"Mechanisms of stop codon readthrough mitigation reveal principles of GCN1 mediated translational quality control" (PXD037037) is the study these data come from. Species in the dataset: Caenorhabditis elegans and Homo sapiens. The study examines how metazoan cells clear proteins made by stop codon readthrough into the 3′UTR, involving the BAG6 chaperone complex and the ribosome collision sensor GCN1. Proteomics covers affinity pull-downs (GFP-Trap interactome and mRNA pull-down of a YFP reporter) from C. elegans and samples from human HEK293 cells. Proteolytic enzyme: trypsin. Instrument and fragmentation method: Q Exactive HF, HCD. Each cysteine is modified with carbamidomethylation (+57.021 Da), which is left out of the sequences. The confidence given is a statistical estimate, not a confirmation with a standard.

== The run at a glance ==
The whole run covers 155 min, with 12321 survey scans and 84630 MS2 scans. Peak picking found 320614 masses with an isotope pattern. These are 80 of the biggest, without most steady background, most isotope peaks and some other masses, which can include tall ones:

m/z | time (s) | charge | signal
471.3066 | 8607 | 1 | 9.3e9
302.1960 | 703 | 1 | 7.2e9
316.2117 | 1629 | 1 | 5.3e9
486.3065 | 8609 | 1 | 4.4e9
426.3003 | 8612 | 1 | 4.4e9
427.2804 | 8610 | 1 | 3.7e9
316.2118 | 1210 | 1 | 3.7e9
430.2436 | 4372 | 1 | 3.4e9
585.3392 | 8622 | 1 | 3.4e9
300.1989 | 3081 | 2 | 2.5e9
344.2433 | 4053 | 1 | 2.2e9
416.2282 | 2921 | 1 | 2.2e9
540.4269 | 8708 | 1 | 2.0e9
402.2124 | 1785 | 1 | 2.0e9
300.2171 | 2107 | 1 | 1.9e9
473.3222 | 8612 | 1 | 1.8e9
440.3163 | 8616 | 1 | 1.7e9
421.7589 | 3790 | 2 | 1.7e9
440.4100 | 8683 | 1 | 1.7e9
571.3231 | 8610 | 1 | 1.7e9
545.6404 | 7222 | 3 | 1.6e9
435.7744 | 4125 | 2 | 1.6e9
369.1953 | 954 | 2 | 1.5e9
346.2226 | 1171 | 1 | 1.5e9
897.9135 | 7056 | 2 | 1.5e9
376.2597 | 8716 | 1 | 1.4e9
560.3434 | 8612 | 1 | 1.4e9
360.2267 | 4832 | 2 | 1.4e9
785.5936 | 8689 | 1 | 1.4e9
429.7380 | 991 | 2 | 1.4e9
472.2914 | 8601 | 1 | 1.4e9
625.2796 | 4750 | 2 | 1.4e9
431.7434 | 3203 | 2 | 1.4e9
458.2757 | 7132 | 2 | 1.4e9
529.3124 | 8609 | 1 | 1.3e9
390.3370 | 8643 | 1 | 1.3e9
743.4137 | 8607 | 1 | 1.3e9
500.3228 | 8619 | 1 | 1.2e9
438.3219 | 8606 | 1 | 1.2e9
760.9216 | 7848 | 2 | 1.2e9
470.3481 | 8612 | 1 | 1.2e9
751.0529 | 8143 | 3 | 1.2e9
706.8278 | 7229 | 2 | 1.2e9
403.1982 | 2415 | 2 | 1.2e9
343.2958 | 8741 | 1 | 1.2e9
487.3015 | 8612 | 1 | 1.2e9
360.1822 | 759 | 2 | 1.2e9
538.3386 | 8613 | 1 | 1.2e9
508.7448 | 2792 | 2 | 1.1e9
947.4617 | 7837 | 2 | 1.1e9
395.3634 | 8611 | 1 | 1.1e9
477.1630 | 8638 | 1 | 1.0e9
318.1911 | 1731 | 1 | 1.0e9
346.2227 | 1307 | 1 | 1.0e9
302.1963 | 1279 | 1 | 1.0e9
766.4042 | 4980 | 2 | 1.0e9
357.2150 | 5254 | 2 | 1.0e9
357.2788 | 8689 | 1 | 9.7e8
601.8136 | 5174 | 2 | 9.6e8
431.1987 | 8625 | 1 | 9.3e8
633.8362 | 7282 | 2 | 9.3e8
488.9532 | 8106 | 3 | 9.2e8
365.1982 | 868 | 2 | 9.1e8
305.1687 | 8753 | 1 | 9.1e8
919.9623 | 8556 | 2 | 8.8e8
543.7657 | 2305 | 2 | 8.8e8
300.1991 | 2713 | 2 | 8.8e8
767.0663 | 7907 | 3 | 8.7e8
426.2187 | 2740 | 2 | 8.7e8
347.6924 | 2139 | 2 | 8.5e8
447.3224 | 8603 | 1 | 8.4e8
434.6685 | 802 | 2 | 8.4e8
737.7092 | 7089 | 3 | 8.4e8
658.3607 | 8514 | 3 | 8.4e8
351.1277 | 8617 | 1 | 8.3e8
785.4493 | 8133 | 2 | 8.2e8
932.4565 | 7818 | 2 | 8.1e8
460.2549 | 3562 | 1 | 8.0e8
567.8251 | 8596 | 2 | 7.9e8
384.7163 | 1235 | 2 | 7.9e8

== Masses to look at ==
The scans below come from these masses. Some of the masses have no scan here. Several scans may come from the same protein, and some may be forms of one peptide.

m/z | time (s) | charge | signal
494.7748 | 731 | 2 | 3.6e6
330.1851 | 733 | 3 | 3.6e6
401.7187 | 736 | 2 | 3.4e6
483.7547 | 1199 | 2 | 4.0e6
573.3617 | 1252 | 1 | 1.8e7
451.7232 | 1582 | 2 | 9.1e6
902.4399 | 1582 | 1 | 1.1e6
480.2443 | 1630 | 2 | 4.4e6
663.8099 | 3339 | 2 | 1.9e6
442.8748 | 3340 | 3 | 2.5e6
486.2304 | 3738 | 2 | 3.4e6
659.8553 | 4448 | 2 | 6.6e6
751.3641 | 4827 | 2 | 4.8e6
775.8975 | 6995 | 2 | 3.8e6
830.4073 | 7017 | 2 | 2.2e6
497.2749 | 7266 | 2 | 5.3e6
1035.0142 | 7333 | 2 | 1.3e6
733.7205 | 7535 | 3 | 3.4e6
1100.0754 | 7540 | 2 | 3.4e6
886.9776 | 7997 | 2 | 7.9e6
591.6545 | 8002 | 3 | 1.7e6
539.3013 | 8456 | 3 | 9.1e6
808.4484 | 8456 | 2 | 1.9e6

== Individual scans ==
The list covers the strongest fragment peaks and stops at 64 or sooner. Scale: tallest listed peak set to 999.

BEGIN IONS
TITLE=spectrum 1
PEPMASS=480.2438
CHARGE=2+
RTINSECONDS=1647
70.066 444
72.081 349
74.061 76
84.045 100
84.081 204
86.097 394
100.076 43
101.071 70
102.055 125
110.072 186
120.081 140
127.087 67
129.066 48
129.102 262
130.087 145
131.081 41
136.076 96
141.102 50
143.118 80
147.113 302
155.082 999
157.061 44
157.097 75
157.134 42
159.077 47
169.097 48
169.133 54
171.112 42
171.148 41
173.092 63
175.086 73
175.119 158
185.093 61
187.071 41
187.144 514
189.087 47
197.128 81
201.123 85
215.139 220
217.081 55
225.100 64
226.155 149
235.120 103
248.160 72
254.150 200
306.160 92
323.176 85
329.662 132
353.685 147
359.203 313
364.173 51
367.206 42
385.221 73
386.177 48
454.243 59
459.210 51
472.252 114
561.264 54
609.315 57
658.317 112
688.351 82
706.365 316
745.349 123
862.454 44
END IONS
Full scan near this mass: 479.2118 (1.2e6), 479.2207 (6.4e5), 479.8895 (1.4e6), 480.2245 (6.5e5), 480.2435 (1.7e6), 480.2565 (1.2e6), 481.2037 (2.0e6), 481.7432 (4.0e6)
Best candidate: TLSPSDPSR - more likely than not
From: Calponin-homology (CH) domain-containing protein (fln-2, A0A4V0IK09), if the peptide is right
Fragment assignments:
187.144 → a2
70.066 → P immonium
86.097 → L/I immonium
359.203 → y3
215.139 → b2
175.119 → y1
329.662 → y6²⁺
745.349 → y7
658.317 → y6
197.128 → b2-H2O
74.061 → a1
561.264 → y5
364.173 → y7-H2O²⁺

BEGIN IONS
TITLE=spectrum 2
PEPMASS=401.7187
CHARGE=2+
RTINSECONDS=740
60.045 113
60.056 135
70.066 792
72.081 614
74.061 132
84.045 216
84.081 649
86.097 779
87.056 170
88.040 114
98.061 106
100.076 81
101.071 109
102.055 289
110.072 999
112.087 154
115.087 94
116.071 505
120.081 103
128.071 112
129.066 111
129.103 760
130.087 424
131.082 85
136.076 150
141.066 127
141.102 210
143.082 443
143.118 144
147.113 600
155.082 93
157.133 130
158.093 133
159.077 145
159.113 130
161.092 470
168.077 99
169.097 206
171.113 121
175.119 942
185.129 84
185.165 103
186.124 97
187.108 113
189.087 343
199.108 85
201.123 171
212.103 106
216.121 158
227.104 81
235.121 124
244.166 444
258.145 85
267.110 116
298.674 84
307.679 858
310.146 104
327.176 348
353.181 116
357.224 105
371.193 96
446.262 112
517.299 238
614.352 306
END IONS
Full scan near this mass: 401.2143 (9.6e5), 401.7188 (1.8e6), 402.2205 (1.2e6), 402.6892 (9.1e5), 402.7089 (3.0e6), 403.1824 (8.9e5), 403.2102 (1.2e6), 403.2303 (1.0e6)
Best candidate: STPATTPK - almost certain
From: Calponin-homology (CH) domain-containing protein (fln-2, A0A4V0IK09)
Fragment assignments:
307.679 → y6²⁺
70.066 → P immonium
129.103 → y1-H2O
84.081 → K-NH3 immonium
147.113 → y1
161.092 → a2
244.166 → y2
130.087 → y1-NH3
189.087 → b2
614.352 → y6
517.299 → y5
74.061 → T immonium
60.045 → a1
446.262 → y4
371.193 → internal-TPAT
258.145 → a3
298.674 → y6-H2O²⁺

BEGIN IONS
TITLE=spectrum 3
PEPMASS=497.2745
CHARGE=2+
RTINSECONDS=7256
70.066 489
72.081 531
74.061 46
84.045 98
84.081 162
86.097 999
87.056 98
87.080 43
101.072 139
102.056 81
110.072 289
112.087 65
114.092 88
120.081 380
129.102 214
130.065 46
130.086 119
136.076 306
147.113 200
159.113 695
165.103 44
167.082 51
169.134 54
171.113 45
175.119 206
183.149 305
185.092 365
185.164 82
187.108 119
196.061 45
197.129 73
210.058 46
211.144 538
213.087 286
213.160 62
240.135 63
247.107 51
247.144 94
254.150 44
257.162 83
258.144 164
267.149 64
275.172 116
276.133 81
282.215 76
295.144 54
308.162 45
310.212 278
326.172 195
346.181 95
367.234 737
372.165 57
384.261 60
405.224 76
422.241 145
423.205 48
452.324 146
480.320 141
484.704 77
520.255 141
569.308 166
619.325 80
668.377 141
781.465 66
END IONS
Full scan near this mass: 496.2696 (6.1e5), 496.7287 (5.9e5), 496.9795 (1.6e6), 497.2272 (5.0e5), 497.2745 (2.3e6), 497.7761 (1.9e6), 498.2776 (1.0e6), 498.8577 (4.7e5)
Best candidate: DPLVFFQK - almost certain
From: LiPocalin-Related protein (lpr-6, Q23162)
Fragment assignments:
86.097 → L/I immonium
211.144 → internal-PL
72.081 → V immonium
70.066 → P immonium
120.081 → F immonium
185.092 → a2
183.149 → internal-PL-CO
213.087 → b2
310.212 → internal-PLV
129.102 → y1-H2O
147.113 → y1
326.172 → b3
569.308 → y4
258.144 → y2-NH3
84.081 → K-NH3 immonium
422.241 → y3
668.377 → y5
101.072 → Q immonium
130.086 → y1-NH3
275.172 → y2
84.045 → Q-NH3 immonium
247.144 → internal-VF
257.162 → y2-H2O
185.164 → internal-LV-CO
276.133 → internal-FQ
781.465 → y6
267.149 → internal-FF-CO
213.160 → internal-LV
295.144 → internal-FF
423.205 → internal-FFQ
308.162 → b3-H2O

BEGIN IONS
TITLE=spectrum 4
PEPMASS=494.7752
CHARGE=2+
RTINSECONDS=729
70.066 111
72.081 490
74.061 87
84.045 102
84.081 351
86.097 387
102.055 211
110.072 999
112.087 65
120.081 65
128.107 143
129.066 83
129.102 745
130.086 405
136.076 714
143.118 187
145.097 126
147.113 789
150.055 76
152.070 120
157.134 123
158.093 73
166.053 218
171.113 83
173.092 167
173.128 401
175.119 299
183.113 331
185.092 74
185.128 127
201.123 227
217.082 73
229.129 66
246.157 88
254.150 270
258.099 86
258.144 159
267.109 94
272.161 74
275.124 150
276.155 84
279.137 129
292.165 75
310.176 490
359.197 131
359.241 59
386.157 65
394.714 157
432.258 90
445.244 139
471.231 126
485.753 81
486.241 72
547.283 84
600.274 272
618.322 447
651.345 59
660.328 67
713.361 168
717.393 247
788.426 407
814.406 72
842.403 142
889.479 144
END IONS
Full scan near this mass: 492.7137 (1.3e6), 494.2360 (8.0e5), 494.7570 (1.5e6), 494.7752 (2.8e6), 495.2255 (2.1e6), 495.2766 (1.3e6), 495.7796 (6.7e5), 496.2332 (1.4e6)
Best candidate: VTAVADREK - almost certain
From: Integrin alpha pat-2 (pat-2, P34446)
Fragment assignments:
147.113 → y1
129.102 → y1-H2O
72.081 → V immonium
618.322 → y5
788.426 → y7
130.086 → y1-NH3
173.128 → a2
84.081 → K-NH3 immonium
183.113 → b2-H2O
254.150 → b3-H2O
717.393 → y6
201.123 → b2
102.055 → E immonium
258.144 → y2-H2O
394.714 → y7²⁺
889.479 → y8
445.244 → y8²⁺
359.197 → y6²⁺
84.045 → E-H2O immonium
432.258 → y3
74.061 → T immonium
547.283 → y4
276.155 → y2
272.161 → b3
112.087 → R-NH3 immonium

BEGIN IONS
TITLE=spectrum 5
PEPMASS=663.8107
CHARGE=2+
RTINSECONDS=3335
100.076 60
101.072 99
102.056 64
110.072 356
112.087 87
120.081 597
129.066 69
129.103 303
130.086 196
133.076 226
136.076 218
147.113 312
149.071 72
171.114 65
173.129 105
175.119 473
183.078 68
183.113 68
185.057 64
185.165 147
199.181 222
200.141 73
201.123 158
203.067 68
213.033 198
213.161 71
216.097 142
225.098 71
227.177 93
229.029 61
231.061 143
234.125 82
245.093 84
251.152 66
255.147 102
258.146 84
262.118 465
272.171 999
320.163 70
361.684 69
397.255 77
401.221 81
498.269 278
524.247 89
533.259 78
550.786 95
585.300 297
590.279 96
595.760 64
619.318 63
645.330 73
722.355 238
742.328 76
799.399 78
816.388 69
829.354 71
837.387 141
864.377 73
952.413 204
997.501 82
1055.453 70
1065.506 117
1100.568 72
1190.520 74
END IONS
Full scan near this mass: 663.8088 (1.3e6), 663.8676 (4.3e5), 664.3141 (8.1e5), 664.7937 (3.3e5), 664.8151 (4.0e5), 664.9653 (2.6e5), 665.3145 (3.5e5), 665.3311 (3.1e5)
Best candidate: FNLDDHSPEPR - almost certain
From: Integrin alpha pat-2 (pat-2, P34446)
Fragment assignments:
272.171 → y2
120.081 → F immonium
175.119 → y1
262.118 → b2
110.072 → H immonium
585.300 → y5
498.269 → y4
722.355 → y6
952.413 → y8
231.061 → internal-DD
837.387 → y7
1065.506 → y9
255.147 → y2-NH3
590.279 → y10²⁺
524.247 → y9-H2O²⁺
112.087 → R-NH3 immonium
245.093 → b2-NH3
234.125 → a2
401.221 → y3
533.259 → y9²⁺
742.328 → b6
225.098 → internal-HS
829.354 → b7
1055.453 → b9
361.684 → y6²⁺
203.067 → internal-DD-CO
102.056 → E immonium

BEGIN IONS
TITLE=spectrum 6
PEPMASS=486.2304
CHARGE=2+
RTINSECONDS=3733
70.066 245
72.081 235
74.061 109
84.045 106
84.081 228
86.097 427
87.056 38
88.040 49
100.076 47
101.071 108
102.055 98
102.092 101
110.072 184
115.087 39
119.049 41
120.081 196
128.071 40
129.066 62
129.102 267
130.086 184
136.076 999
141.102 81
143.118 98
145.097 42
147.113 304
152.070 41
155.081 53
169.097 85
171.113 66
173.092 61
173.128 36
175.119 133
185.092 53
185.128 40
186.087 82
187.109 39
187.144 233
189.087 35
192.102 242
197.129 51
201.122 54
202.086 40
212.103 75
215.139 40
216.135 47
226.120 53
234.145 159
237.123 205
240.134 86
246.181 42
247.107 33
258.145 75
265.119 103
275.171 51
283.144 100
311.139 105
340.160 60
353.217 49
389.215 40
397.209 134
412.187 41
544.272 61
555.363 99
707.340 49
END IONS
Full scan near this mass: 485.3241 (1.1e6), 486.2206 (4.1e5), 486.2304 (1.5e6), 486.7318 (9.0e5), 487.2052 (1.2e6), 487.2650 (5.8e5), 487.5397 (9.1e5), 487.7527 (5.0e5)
Best candidate: YTYFYSK - highly likely
From: Integrin alpha pat-2 (pat-2, P34446)
Fragment assignments:
136.076 → Y immonium
147.113 → y1
129.102 → y1-H2O
84.081 → K-NH3 immonium
237.123 → a2
120.081 → F immonium
130.086 → y1-NH3
234.145 → y2
397.209 → y3
74.061 → T immonium
265.119 → b2
544.272 → y4
707.340 → y5
216.135 → y2-H2O
412.187 → internal-TYF
247.107 → b2-H2O

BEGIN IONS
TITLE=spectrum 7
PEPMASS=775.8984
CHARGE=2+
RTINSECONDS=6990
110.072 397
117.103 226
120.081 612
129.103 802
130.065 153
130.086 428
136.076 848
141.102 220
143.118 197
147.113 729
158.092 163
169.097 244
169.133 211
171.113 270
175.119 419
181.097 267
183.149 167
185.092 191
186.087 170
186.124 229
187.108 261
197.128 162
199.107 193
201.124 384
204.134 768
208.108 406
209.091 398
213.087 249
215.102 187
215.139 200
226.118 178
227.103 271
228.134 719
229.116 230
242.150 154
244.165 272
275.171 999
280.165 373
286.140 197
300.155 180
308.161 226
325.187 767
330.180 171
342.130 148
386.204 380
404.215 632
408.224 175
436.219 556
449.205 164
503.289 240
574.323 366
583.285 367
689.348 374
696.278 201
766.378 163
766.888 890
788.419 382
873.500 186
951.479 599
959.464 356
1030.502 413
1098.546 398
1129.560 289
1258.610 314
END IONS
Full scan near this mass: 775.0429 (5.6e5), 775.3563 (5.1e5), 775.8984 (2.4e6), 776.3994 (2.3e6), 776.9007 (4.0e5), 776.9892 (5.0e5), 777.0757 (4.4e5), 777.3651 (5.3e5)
Best candidate: QPVQFYVDAVEAGK - almost certain
From: Calponin-homology (CH) domain-containing protein (fln-2, A0A4V0IK09)
Fragment assignments:
275.171 → y3
766.888 → precursor-H2O²⁺
136.076 → Y immonium
129.103 → y1-H2O
204.134 → y2
325.187 → b3
147.113 → y1
228.134 → internal-VQ
404.215 → y4
120.081 → F immonium
951.479 → y9
436.219 → b4-NH3
130.086 → y1-NH3
1030.502 → b9-H2O
208.108 → b2-H2O
1098.546 → y10
209.091 → b2-NH3
201.124 → internal-VE-CO
788.419 → y8
386.204 → y4-H2O
689.348 → y7
583.285 → b5-NH3
574.323 → y6
959.464 → b8-H2O
1258.610 → b11-H2O
1129.560 → b10-H2O
171.113 → internal-AV
187.108 → y2-NH3
229.116 → internal-VE
186.124 → y2-H2O
308.161 → b3-NH3
169.133 → internal-PV-CO
143.118 → internal-AV-CO
286.140 → internal-VDA
215.102 → internal-VD
300.155 → internal-AVE
226.118 → b2
449.205 → internal-YVDA
197.128 → internal-PV

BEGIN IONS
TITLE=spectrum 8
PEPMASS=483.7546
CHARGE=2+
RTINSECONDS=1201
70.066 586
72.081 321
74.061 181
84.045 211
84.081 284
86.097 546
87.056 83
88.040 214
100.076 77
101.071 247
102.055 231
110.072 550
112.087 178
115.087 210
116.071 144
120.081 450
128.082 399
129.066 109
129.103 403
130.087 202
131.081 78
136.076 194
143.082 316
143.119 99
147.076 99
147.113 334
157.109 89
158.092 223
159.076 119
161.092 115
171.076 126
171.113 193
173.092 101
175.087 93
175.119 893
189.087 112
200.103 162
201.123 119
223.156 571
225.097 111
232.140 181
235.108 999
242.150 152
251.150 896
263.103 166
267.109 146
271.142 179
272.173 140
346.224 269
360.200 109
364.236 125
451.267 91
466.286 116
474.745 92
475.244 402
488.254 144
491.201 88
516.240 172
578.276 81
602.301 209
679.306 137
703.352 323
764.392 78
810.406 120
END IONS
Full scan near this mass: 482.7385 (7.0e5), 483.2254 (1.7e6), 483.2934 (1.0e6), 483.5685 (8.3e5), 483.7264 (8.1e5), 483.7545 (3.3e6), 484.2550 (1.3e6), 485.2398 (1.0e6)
Best candidate: RTEEYLR - highly likely
From: Calponin-homology (CH) domain-containing protein (fln-2, A0A4V0IK09)
Fragment assignments:
175.119 → y1
86.097 → L/I immonium
475.244 → precursor-NH3²⁺
102.055 → E immonium
158.092 → y1-NH3
84.045 → E-H2O immonium
136.076 → Y immonium
74.061 → T immonium
112.087 → R-NH3 immonium
516.240 → b4
679.306 → b5
810.406 → y6
474.745 → precursor-H2O²⁺
451.267 → y3
157.109 → y1-H2O

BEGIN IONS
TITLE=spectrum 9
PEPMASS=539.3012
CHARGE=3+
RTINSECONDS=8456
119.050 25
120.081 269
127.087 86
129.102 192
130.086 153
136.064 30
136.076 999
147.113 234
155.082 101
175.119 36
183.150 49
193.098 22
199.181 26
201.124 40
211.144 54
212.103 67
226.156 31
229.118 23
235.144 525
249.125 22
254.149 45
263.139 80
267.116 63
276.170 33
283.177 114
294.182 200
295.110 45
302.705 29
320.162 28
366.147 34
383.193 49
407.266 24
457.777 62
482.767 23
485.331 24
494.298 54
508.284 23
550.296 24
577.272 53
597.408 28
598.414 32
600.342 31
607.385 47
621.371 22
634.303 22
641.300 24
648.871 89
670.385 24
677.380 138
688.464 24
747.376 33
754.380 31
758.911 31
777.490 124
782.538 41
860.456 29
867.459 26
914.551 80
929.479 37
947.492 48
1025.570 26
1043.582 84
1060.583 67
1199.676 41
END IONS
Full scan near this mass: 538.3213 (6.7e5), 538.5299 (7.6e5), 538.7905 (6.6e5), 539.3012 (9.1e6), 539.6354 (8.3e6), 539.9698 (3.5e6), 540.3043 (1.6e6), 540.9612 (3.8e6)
Best candidate: VYGPGVEHGILSLFK - almost certain
From: Calponin-homology (CH) domain-containing protein (fln-2, A0A4V0IK09)
Fragment assignments:
136.076 → Y immonium
235.144 → a2
120.081 → F immonium
147.113 → y1
294.182 → y2
129.102 → y1-H2O
130.086 → y1-NH3
677.380 → y13²⁺
777.490 → y7
155.082 → internal-GP
648.871 → y12²⁺
127.087 → internal-GP-CO
1043.582 → y9
914.551 → y8
263.139 → b2
212.103 → internal-GPG
457.777 → y8²⁺
494.298 → y4
577.272 → internal-PGVEHG
383.193 → internal-PGVE
607.385 → y5
254.149 → internal-PGV
1199.676 → y11
201.124 → internal-LS
276.170 → y2-H2O
600.342 → y11²⁺
758.911 → y14²⁺
320.162 → b3
1025.570 → y9-H2O
407.266 → y3
229.118 → internal-VE

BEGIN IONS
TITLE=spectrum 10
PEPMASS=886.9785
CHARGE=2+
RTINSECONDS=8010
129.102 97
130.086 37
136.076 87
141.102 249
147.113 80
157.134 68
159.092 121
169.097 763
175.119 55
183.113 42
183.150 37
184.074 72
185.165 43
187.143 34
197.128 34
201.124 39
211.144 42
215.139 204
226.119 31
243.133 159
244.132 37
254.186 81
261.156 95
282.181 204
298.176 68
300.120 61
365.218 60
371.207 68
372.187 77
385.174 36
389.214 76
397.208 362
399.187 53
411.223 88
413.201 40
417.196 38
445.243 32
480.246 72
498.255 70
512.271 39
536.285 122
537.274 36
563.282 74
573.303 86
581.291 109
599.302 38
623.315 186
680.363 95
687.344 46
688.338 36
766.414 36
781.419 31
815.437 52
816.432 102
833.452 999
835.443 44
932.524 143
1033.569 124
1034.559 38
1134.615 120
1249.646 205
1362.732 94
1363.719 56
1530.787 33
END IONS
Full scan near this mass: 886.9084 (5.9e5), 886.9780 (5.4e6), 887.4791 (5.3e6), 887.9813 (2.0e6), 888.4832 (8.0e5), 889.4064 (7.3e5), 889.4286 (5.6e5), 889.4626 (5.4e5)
Best candidate: LEPAIDTTVPLSFQNK - almost certain
From: Integrin alpha pat-2 (pat-2, P34446)
Fragment assignments:
833.452 → y7
169.097 → internal-PA
397.208 → internal-PAID
141.102 → internal-PA-CO
1249.646 → y11
282.181 → internal-PAI
215.139 → a2
623.315 → y5
243.133 → b2
932.524 → y8
1033.569 → y9
536.285 → y4
1134.615 → y10
816.432 → y7-NH3
129.102 → y1-H2O
261.156 → y2
1362.732 → y12
411.223 → b4
573.303 → internal-PLSFQ
147.113 → y1
372.187 → y3-NH3
389.214 → y3
498.255 → internal-PAIDT
298.176 → internal-TVP
371.207 → y3-H2O
815.437 → y7-H2O
687.344 → internal-PLSFQN
211.144 → internal-PL
183.113 → internal-TV-H2O
201.124 → internal-TV
599.302 → internal-PAIDTT
417.196 → internal-DTTV
183.150 → internal-PL-CO
244.132 → y2-NH3
130.086 → y1-NH3
197.128 → internal-VP
445.243 → internal-PLSF

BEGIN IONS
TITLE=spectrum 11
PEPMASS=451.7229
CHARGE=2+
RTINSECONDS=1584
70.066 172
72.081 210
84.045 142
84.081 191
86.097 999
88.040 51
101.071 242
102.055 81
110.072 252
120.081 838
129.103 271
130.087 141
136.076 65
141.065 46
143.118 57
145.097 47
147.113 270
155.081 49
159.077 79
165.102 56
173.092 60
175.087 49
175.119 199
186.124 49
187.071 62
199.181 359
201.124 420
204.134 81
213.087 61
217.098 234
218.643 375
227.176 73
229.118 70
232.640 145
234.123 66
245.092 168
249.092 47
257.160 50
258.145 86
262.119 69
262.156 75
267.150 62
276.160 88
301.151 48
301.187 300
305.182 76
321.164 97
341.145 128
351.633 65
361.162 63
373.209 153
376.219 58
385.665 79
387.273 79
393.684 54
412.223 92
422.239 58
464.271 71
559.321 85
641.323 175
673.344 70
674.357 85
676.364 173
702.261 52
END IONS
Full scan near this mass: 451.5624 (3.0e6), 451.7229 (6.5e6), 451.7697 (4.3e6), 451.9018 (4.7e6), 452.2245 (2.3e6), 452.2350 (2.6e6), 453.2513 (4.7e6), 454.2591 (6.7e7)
Best candidate: FNPDQPGK - highly likely
From: Calponin-homology (CH) domain-containing protein (fln-2, A0A4V0IK09)
Fragment assignments:
120.081 → F immonium
301.187 → y3
129.103 → y1-H2O
147.113 → y1
101.071 → Q immonium
84.081 → K-NH3 immonium
641.323 → y6
70.066 → P immonium
245.092 → b2-NH3
84.045 → Q-NH3 immonium
130.087 → y1-NH3
341.145 → internal-PDQ
321.164 → y6²⁺
412.223 → y4-NH3
204.134 → y2
262.119 → b2
234.123 → a2
88.040 → D immonium
186.124 → y2-H2O

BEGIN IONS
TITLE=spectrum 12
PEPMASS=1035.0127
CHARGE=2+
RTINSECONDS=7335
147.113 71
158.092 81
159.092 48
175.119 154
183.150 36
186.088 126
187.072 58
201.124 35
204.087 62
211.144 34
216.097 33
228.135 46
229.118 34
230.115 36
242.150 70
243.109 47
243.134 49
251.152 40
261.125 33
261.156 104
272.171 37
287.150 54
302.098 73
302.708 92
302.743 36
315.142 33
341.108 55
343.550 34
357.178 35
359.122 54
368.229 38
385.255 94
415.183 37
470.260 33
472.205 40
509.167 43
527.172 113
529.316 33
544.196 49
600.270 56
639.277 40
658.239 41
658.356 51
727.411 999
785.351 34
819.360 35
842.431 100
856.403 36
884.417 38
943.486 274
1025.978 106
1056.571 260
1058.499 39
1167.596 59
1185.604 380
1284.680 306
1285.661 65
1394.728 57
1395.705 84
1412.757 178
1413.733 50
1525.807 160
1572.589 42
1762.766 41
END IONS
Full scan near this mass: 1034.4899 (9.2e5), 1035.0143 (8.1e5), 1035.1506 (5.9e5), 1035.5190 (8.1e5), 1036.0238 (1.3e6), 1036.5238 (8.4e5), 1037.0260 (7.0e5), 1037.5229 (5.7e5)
Best candidate: NAGN[Deamidated]GELQVEITDPTGSPLR - almost certain
From: Calponin-homology (CH) domain-containing protein (fln-2, A0A4V0IK09)
Fragment assignments:
727.411 → y7
1185.604 → y11
1284.680 → y12
943.486 → y9
1056.571 → y10
1412.757 → y13
1525.807 → y14
175.119 → y1
186.088 → b2
527.172 → b6-NH3
842.431 → y8
385.255 → y3
1395.705 → y13-NH3
158.092 → a2
302.098 → internal-N[Deamidated]GE
242.150 → internal-LQ
1167.596 → y11-H2O
187.072 → internal-GE
1394.728 → y13-H2O
341.108 → b4-NH3
359.122 → internal-GN[Deamidated]GE
544.196 → b6
243.134 → internal-EL
243.109 → b3
228.135 → internal-QV
639.277 → b7-H2O
368.229 → y3-NH3
884.417 → b9
415.183 → internal-N[Deamidated]GEL
183.150 → internal-PL-CO
201.124 → internal-VE-CO
357.178 → internal-QVE
785.351 → b8
229.118 → internal-VE
211.144 → internal-PL
529.316 → y5
470.260 → internal-ELQV

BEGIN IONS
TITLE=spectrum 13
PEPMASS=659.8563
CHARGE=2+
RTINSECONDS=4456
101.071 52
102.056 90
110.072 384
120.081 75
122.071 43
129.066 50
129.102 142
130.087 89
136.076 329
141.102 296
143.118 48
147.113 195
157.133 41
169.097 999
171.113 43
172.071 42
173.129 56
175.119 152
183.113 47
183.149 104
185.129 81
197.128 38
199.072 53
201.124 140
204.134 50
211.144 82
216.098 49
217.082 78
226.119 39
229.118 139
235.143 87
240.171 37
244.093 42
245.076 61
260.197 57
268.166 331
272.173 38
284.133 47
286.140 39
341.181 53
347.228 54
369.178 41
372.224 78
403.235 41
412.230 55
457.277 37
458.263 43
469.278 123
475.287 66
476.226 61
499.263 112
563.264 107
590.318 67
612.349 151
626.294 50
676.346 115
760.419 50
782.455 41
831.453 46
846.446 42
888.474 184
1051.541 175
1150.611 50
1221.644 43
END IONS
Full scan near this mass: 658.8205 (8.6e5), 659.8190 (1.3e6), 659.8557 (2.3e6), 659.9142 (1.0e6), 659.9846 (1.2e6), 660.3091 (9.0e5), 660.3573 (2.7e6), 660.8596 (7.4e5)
Best candidate: PAVYGAAVDQSIK - almost certain
From: Calponin-homology (CH) domain-containing protein (fln-2, A0A4V0IK09)
Fragment assignments:
169.097 → b2
268.166 → b3
136.076 → Y immonium
141.102 → a2
147.113 → y1
888.474 → y9
1051.541 → y10
129.102 → y1-H2O
201.124 → internal-SI
130.087 → y1-NH3
590.318 → y5
475.287 → y4
260.197 → y2
173.129 → internal-SI-CO
347.228 → y3
101.071 → Q immonium
760.419 → y7
1150.611 → y11
129.066 → internal-GA
216.098 → internal-QS
143.118 → internal-AV-CO
183.113 → internal-SI-H2O
831.453 → y8
171.113 → internal-AV
1221.644 → y12
458.263 → y4-NH3
244.093 → internal-DQ
286.140 → internal-AVD
457.277 → y4-H2O
240.171 → a3

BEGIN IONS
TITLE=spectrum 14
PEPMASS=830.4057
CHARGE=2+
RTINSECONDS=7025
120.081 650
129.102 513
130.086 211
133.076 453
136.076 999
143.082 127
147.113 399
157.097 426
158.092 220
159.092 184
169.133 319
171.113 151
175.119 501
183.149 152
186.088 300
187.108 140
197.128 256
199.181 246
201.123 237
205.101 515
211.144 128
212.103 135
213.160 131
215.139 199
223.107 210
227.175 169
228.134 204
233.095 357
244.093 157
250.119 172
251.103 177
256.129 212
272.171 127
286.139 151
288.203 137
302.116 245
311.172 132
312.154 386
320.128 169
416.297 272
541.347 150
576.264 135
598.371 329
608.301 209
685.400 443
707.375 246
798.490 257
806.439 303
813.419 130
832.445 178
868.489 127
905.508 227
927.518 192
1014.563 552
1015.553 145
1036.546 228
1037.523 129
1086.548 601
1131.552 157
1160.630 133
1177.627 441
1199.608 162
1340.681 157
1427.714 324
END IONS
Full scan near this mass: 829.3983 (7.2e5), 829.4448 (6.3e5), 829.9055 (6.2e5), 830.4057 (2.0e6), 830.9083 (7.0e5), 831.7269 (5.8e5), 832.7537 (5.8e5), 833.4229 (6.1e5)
Best candidate: TMSYYSELSGPGLVR - almost certain
From: Calponin-homology (CH) domain-containing protein (fln-2, A0A4V0IK09)
Fragment assignments:
136.076 → Y immonium
1014.563 → y10
205.101 → a2
175.119 → y1
685.400 → y7
1177.627 → y11
233.095 → b2
598.371 → y6
1427.714 → y13
798.490 → y8
302.116 → b3-H2O
158.092 → y1-NH3
927.518 → y9
320.128 → b3
1340.681 → y12
541.347 → y5
212.103 → internal-GPG

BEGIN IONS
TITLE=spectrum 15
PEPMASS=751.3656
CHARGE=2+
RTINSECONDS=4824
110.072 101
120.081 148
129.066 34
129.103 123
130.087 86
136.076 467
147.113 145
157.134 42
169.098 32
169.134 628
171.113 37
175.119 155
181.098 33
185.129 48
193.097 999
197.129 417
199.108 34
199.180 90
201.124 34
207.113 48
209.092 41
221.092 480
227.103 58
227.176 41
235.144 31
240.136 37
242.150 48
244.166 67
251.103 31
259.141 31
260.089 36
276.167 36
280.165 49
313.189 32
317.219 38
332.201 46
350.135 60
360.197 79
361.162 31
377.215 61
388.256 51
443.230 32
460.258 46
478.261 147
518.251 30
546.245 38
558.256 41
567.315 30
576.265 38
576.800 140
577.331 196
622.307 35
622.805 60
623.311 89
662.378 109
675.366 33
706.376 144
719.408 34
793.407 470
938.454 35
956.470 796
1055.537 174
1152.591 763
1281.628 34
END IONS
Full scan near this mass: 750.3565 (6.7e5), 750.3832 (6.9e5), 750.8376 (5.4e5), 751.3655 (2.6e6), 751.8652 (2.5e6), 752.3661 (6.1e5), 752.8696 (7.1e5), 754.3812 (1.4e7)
Best candidate: GYEPVYSEVTTTR - almost certain
From: Calponin-homology (CH) domain-containing protein (fln-2, A0A4V0IK09)
Fragment assignments:
193.097 → a2
956.470 → y8
1152.591 → y10
169.134 → internal-PV-CO
221.092 → b2
793.407 → y7
136.076 → Y immonium
197.129 → internal-PV
577.331 → y5
1055.537 → y9
175.119 → y1
478.261 → y4
706.376 → y6
576.800 → y10²⁺
377.215 → y3
350.135 → b3
227.103 → internal-EP
209.092 → internal-EP-H2O
576.265 → internal-PVYSE
276.167 → y2
938.454 → y8-H2O
201.124 → internal-VT
1281.628 → y11
199.108 → internal-EP-CO
259.141 → y2-NH3
251.103 → internal-YS

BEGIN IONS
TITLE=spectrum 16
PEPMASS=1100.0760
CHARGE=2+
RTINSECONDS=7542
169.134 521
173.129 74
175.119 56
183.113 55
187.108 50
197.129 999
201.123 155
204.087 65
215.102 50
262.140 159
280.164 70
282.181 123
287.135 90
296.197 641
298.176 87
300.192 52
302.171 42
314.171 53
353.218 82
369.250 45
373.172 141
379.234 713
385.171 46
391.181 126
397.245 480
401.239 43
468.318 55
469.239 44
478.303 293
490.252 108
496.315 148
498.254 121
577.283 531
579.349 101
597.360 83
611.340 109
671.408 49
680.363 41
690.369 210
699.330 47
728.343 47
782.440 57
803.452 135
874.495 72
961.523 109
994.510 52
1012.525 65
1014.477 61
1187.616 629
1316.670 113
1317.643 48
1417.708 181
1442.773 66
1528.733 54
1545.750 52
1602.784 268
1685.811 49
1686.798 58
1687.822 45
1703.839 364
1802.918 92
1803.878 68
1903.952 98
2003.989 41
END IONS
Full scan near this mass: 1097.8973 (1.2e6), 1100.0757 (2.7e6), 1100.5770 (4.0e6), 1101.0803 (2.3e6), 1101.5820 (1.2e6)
Best candidate: PVVTVTGQTEPESALISVEDK - almost certain
From: Integrin alpha pat-2 (pat-2, P34446)
Fragment assignments:
197.129 → b2
379.234 → b4-H2O
296.197 → b3
1187.616 → y11
577.283 → y5
169.134 → a2
397.245 → b4
1703.839 → y16
478.303 → b5-H2O
1602.784 → y15
690.369 → y6
1417.708 → y13
262.140 → y2
201.123 → internal-VT
496.315 → b5
373.172 → y3-H2O
803.452 → y7
391.181 → y3
282.181 → internal-VVT-H2O
498.254 → internal-PESAL
1316.670 → y12
961.523 → y9
611.340 → internal-PESALI
490.252 → y4
579.349 → b6-H2O
1903.952 → y18
1802.918 → y17
287.135 → internal-TGQ
597.360 → b6
173.129 → internal-VT-CO
874.495 → y8
1012.525 → b10
1686.798 → y16-NH3
782.440 → b8
183.113 → internal-VT-H2O
468.318 → a5
1528.733 → y14-NH3
1545.750 → y14
300.192 → internal-VVT
994.510 → b10-H2O
187.108 → internal-SV
1685.811 → y16-H2O
385.171 → internal-PESA
369.250 → a4
401.239 → internal-VTVT
302.171 → internal-TVT

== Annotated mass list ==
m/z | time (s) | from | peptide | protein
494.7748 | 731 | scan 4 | VTAVADREK | pat-2
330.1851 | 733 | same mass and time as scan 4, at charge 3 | VTAVADREK | pat-2
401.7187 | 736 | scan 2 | STPATTPK | fln-2
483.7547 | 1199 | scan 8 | RTEEYLR | fln-2
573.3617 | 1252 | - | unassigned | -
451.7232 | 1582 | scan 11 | FNPDQPGK | fln-2
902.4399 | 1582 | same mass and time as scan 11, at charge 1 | FNPDQPGK | fln-2
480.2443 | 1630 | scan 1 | TLSPSDPSR (uncertain) | fln-2, if the peptide is right
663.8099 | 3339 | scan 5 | FNLDDHSPEPR | pat-2
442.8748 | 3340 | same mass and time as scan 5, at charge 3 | FNLDDHSPEPR | pat-2
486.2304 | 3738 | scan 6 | YTYFYSK | pat-2
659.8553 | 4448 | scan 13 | PAVYGAAVDQSIK | fln-2
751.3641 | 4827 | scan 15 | GYEPVYSEVTTTR | fln-2
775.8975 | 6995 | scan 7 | QPVQFYVDAVEAGK | fln-2
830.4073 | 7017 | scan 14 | TMSYYSELSGPGLVR | fln-2
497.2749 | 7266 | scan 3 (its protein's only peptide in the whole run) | DPLVFFQK | lpr-6 (rests on one peptide)
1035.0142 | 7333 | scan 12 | NAGN[Deamidated]GELQVEITDPTGSPLR | fln-2
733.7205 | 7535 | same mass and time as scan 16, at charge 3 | PVVTVTGQTEPESALISVEDK | pat-2
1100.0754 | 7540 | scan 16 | PVVTVTGQTEPESALISVEDK | pat-2
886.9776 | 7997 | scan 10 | LEPAIDTTVPLSFQNK | pat-2
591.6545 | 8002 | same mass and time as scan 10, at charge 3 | LEPAIDTTVPLSFQNK | pat-2
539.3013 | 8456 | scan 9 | VYGPGVEHGILSLFK | fln-2
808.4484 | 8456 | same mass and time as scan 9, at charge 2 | VYGPGVEHGILSLFK | fln-2

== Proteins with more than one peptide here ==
- Scans 2, 7, 8, 9, 11, 12, 13, 14 and 15: 9 peptides of Calponin-homology (CH) domain-containing protein (fln-2, A0A4V0IK09). These scans cover residues 955-969, 1064-1077, 1482-1494, 1726-1732, 1795-1802, 2608-2627, 2676-2688, 2833-2840 and 3096-3110 of its 3257 residues. Scan 1 may belong here too.
- Scans 4, 5, 6, 10 and 16: 5 peptides of Integrin alpha pat-2 (pat-2, P34446). These scans cover residues 143-149, 475-495, 533-543, 624-639 and 658-666 of its 1226 residues.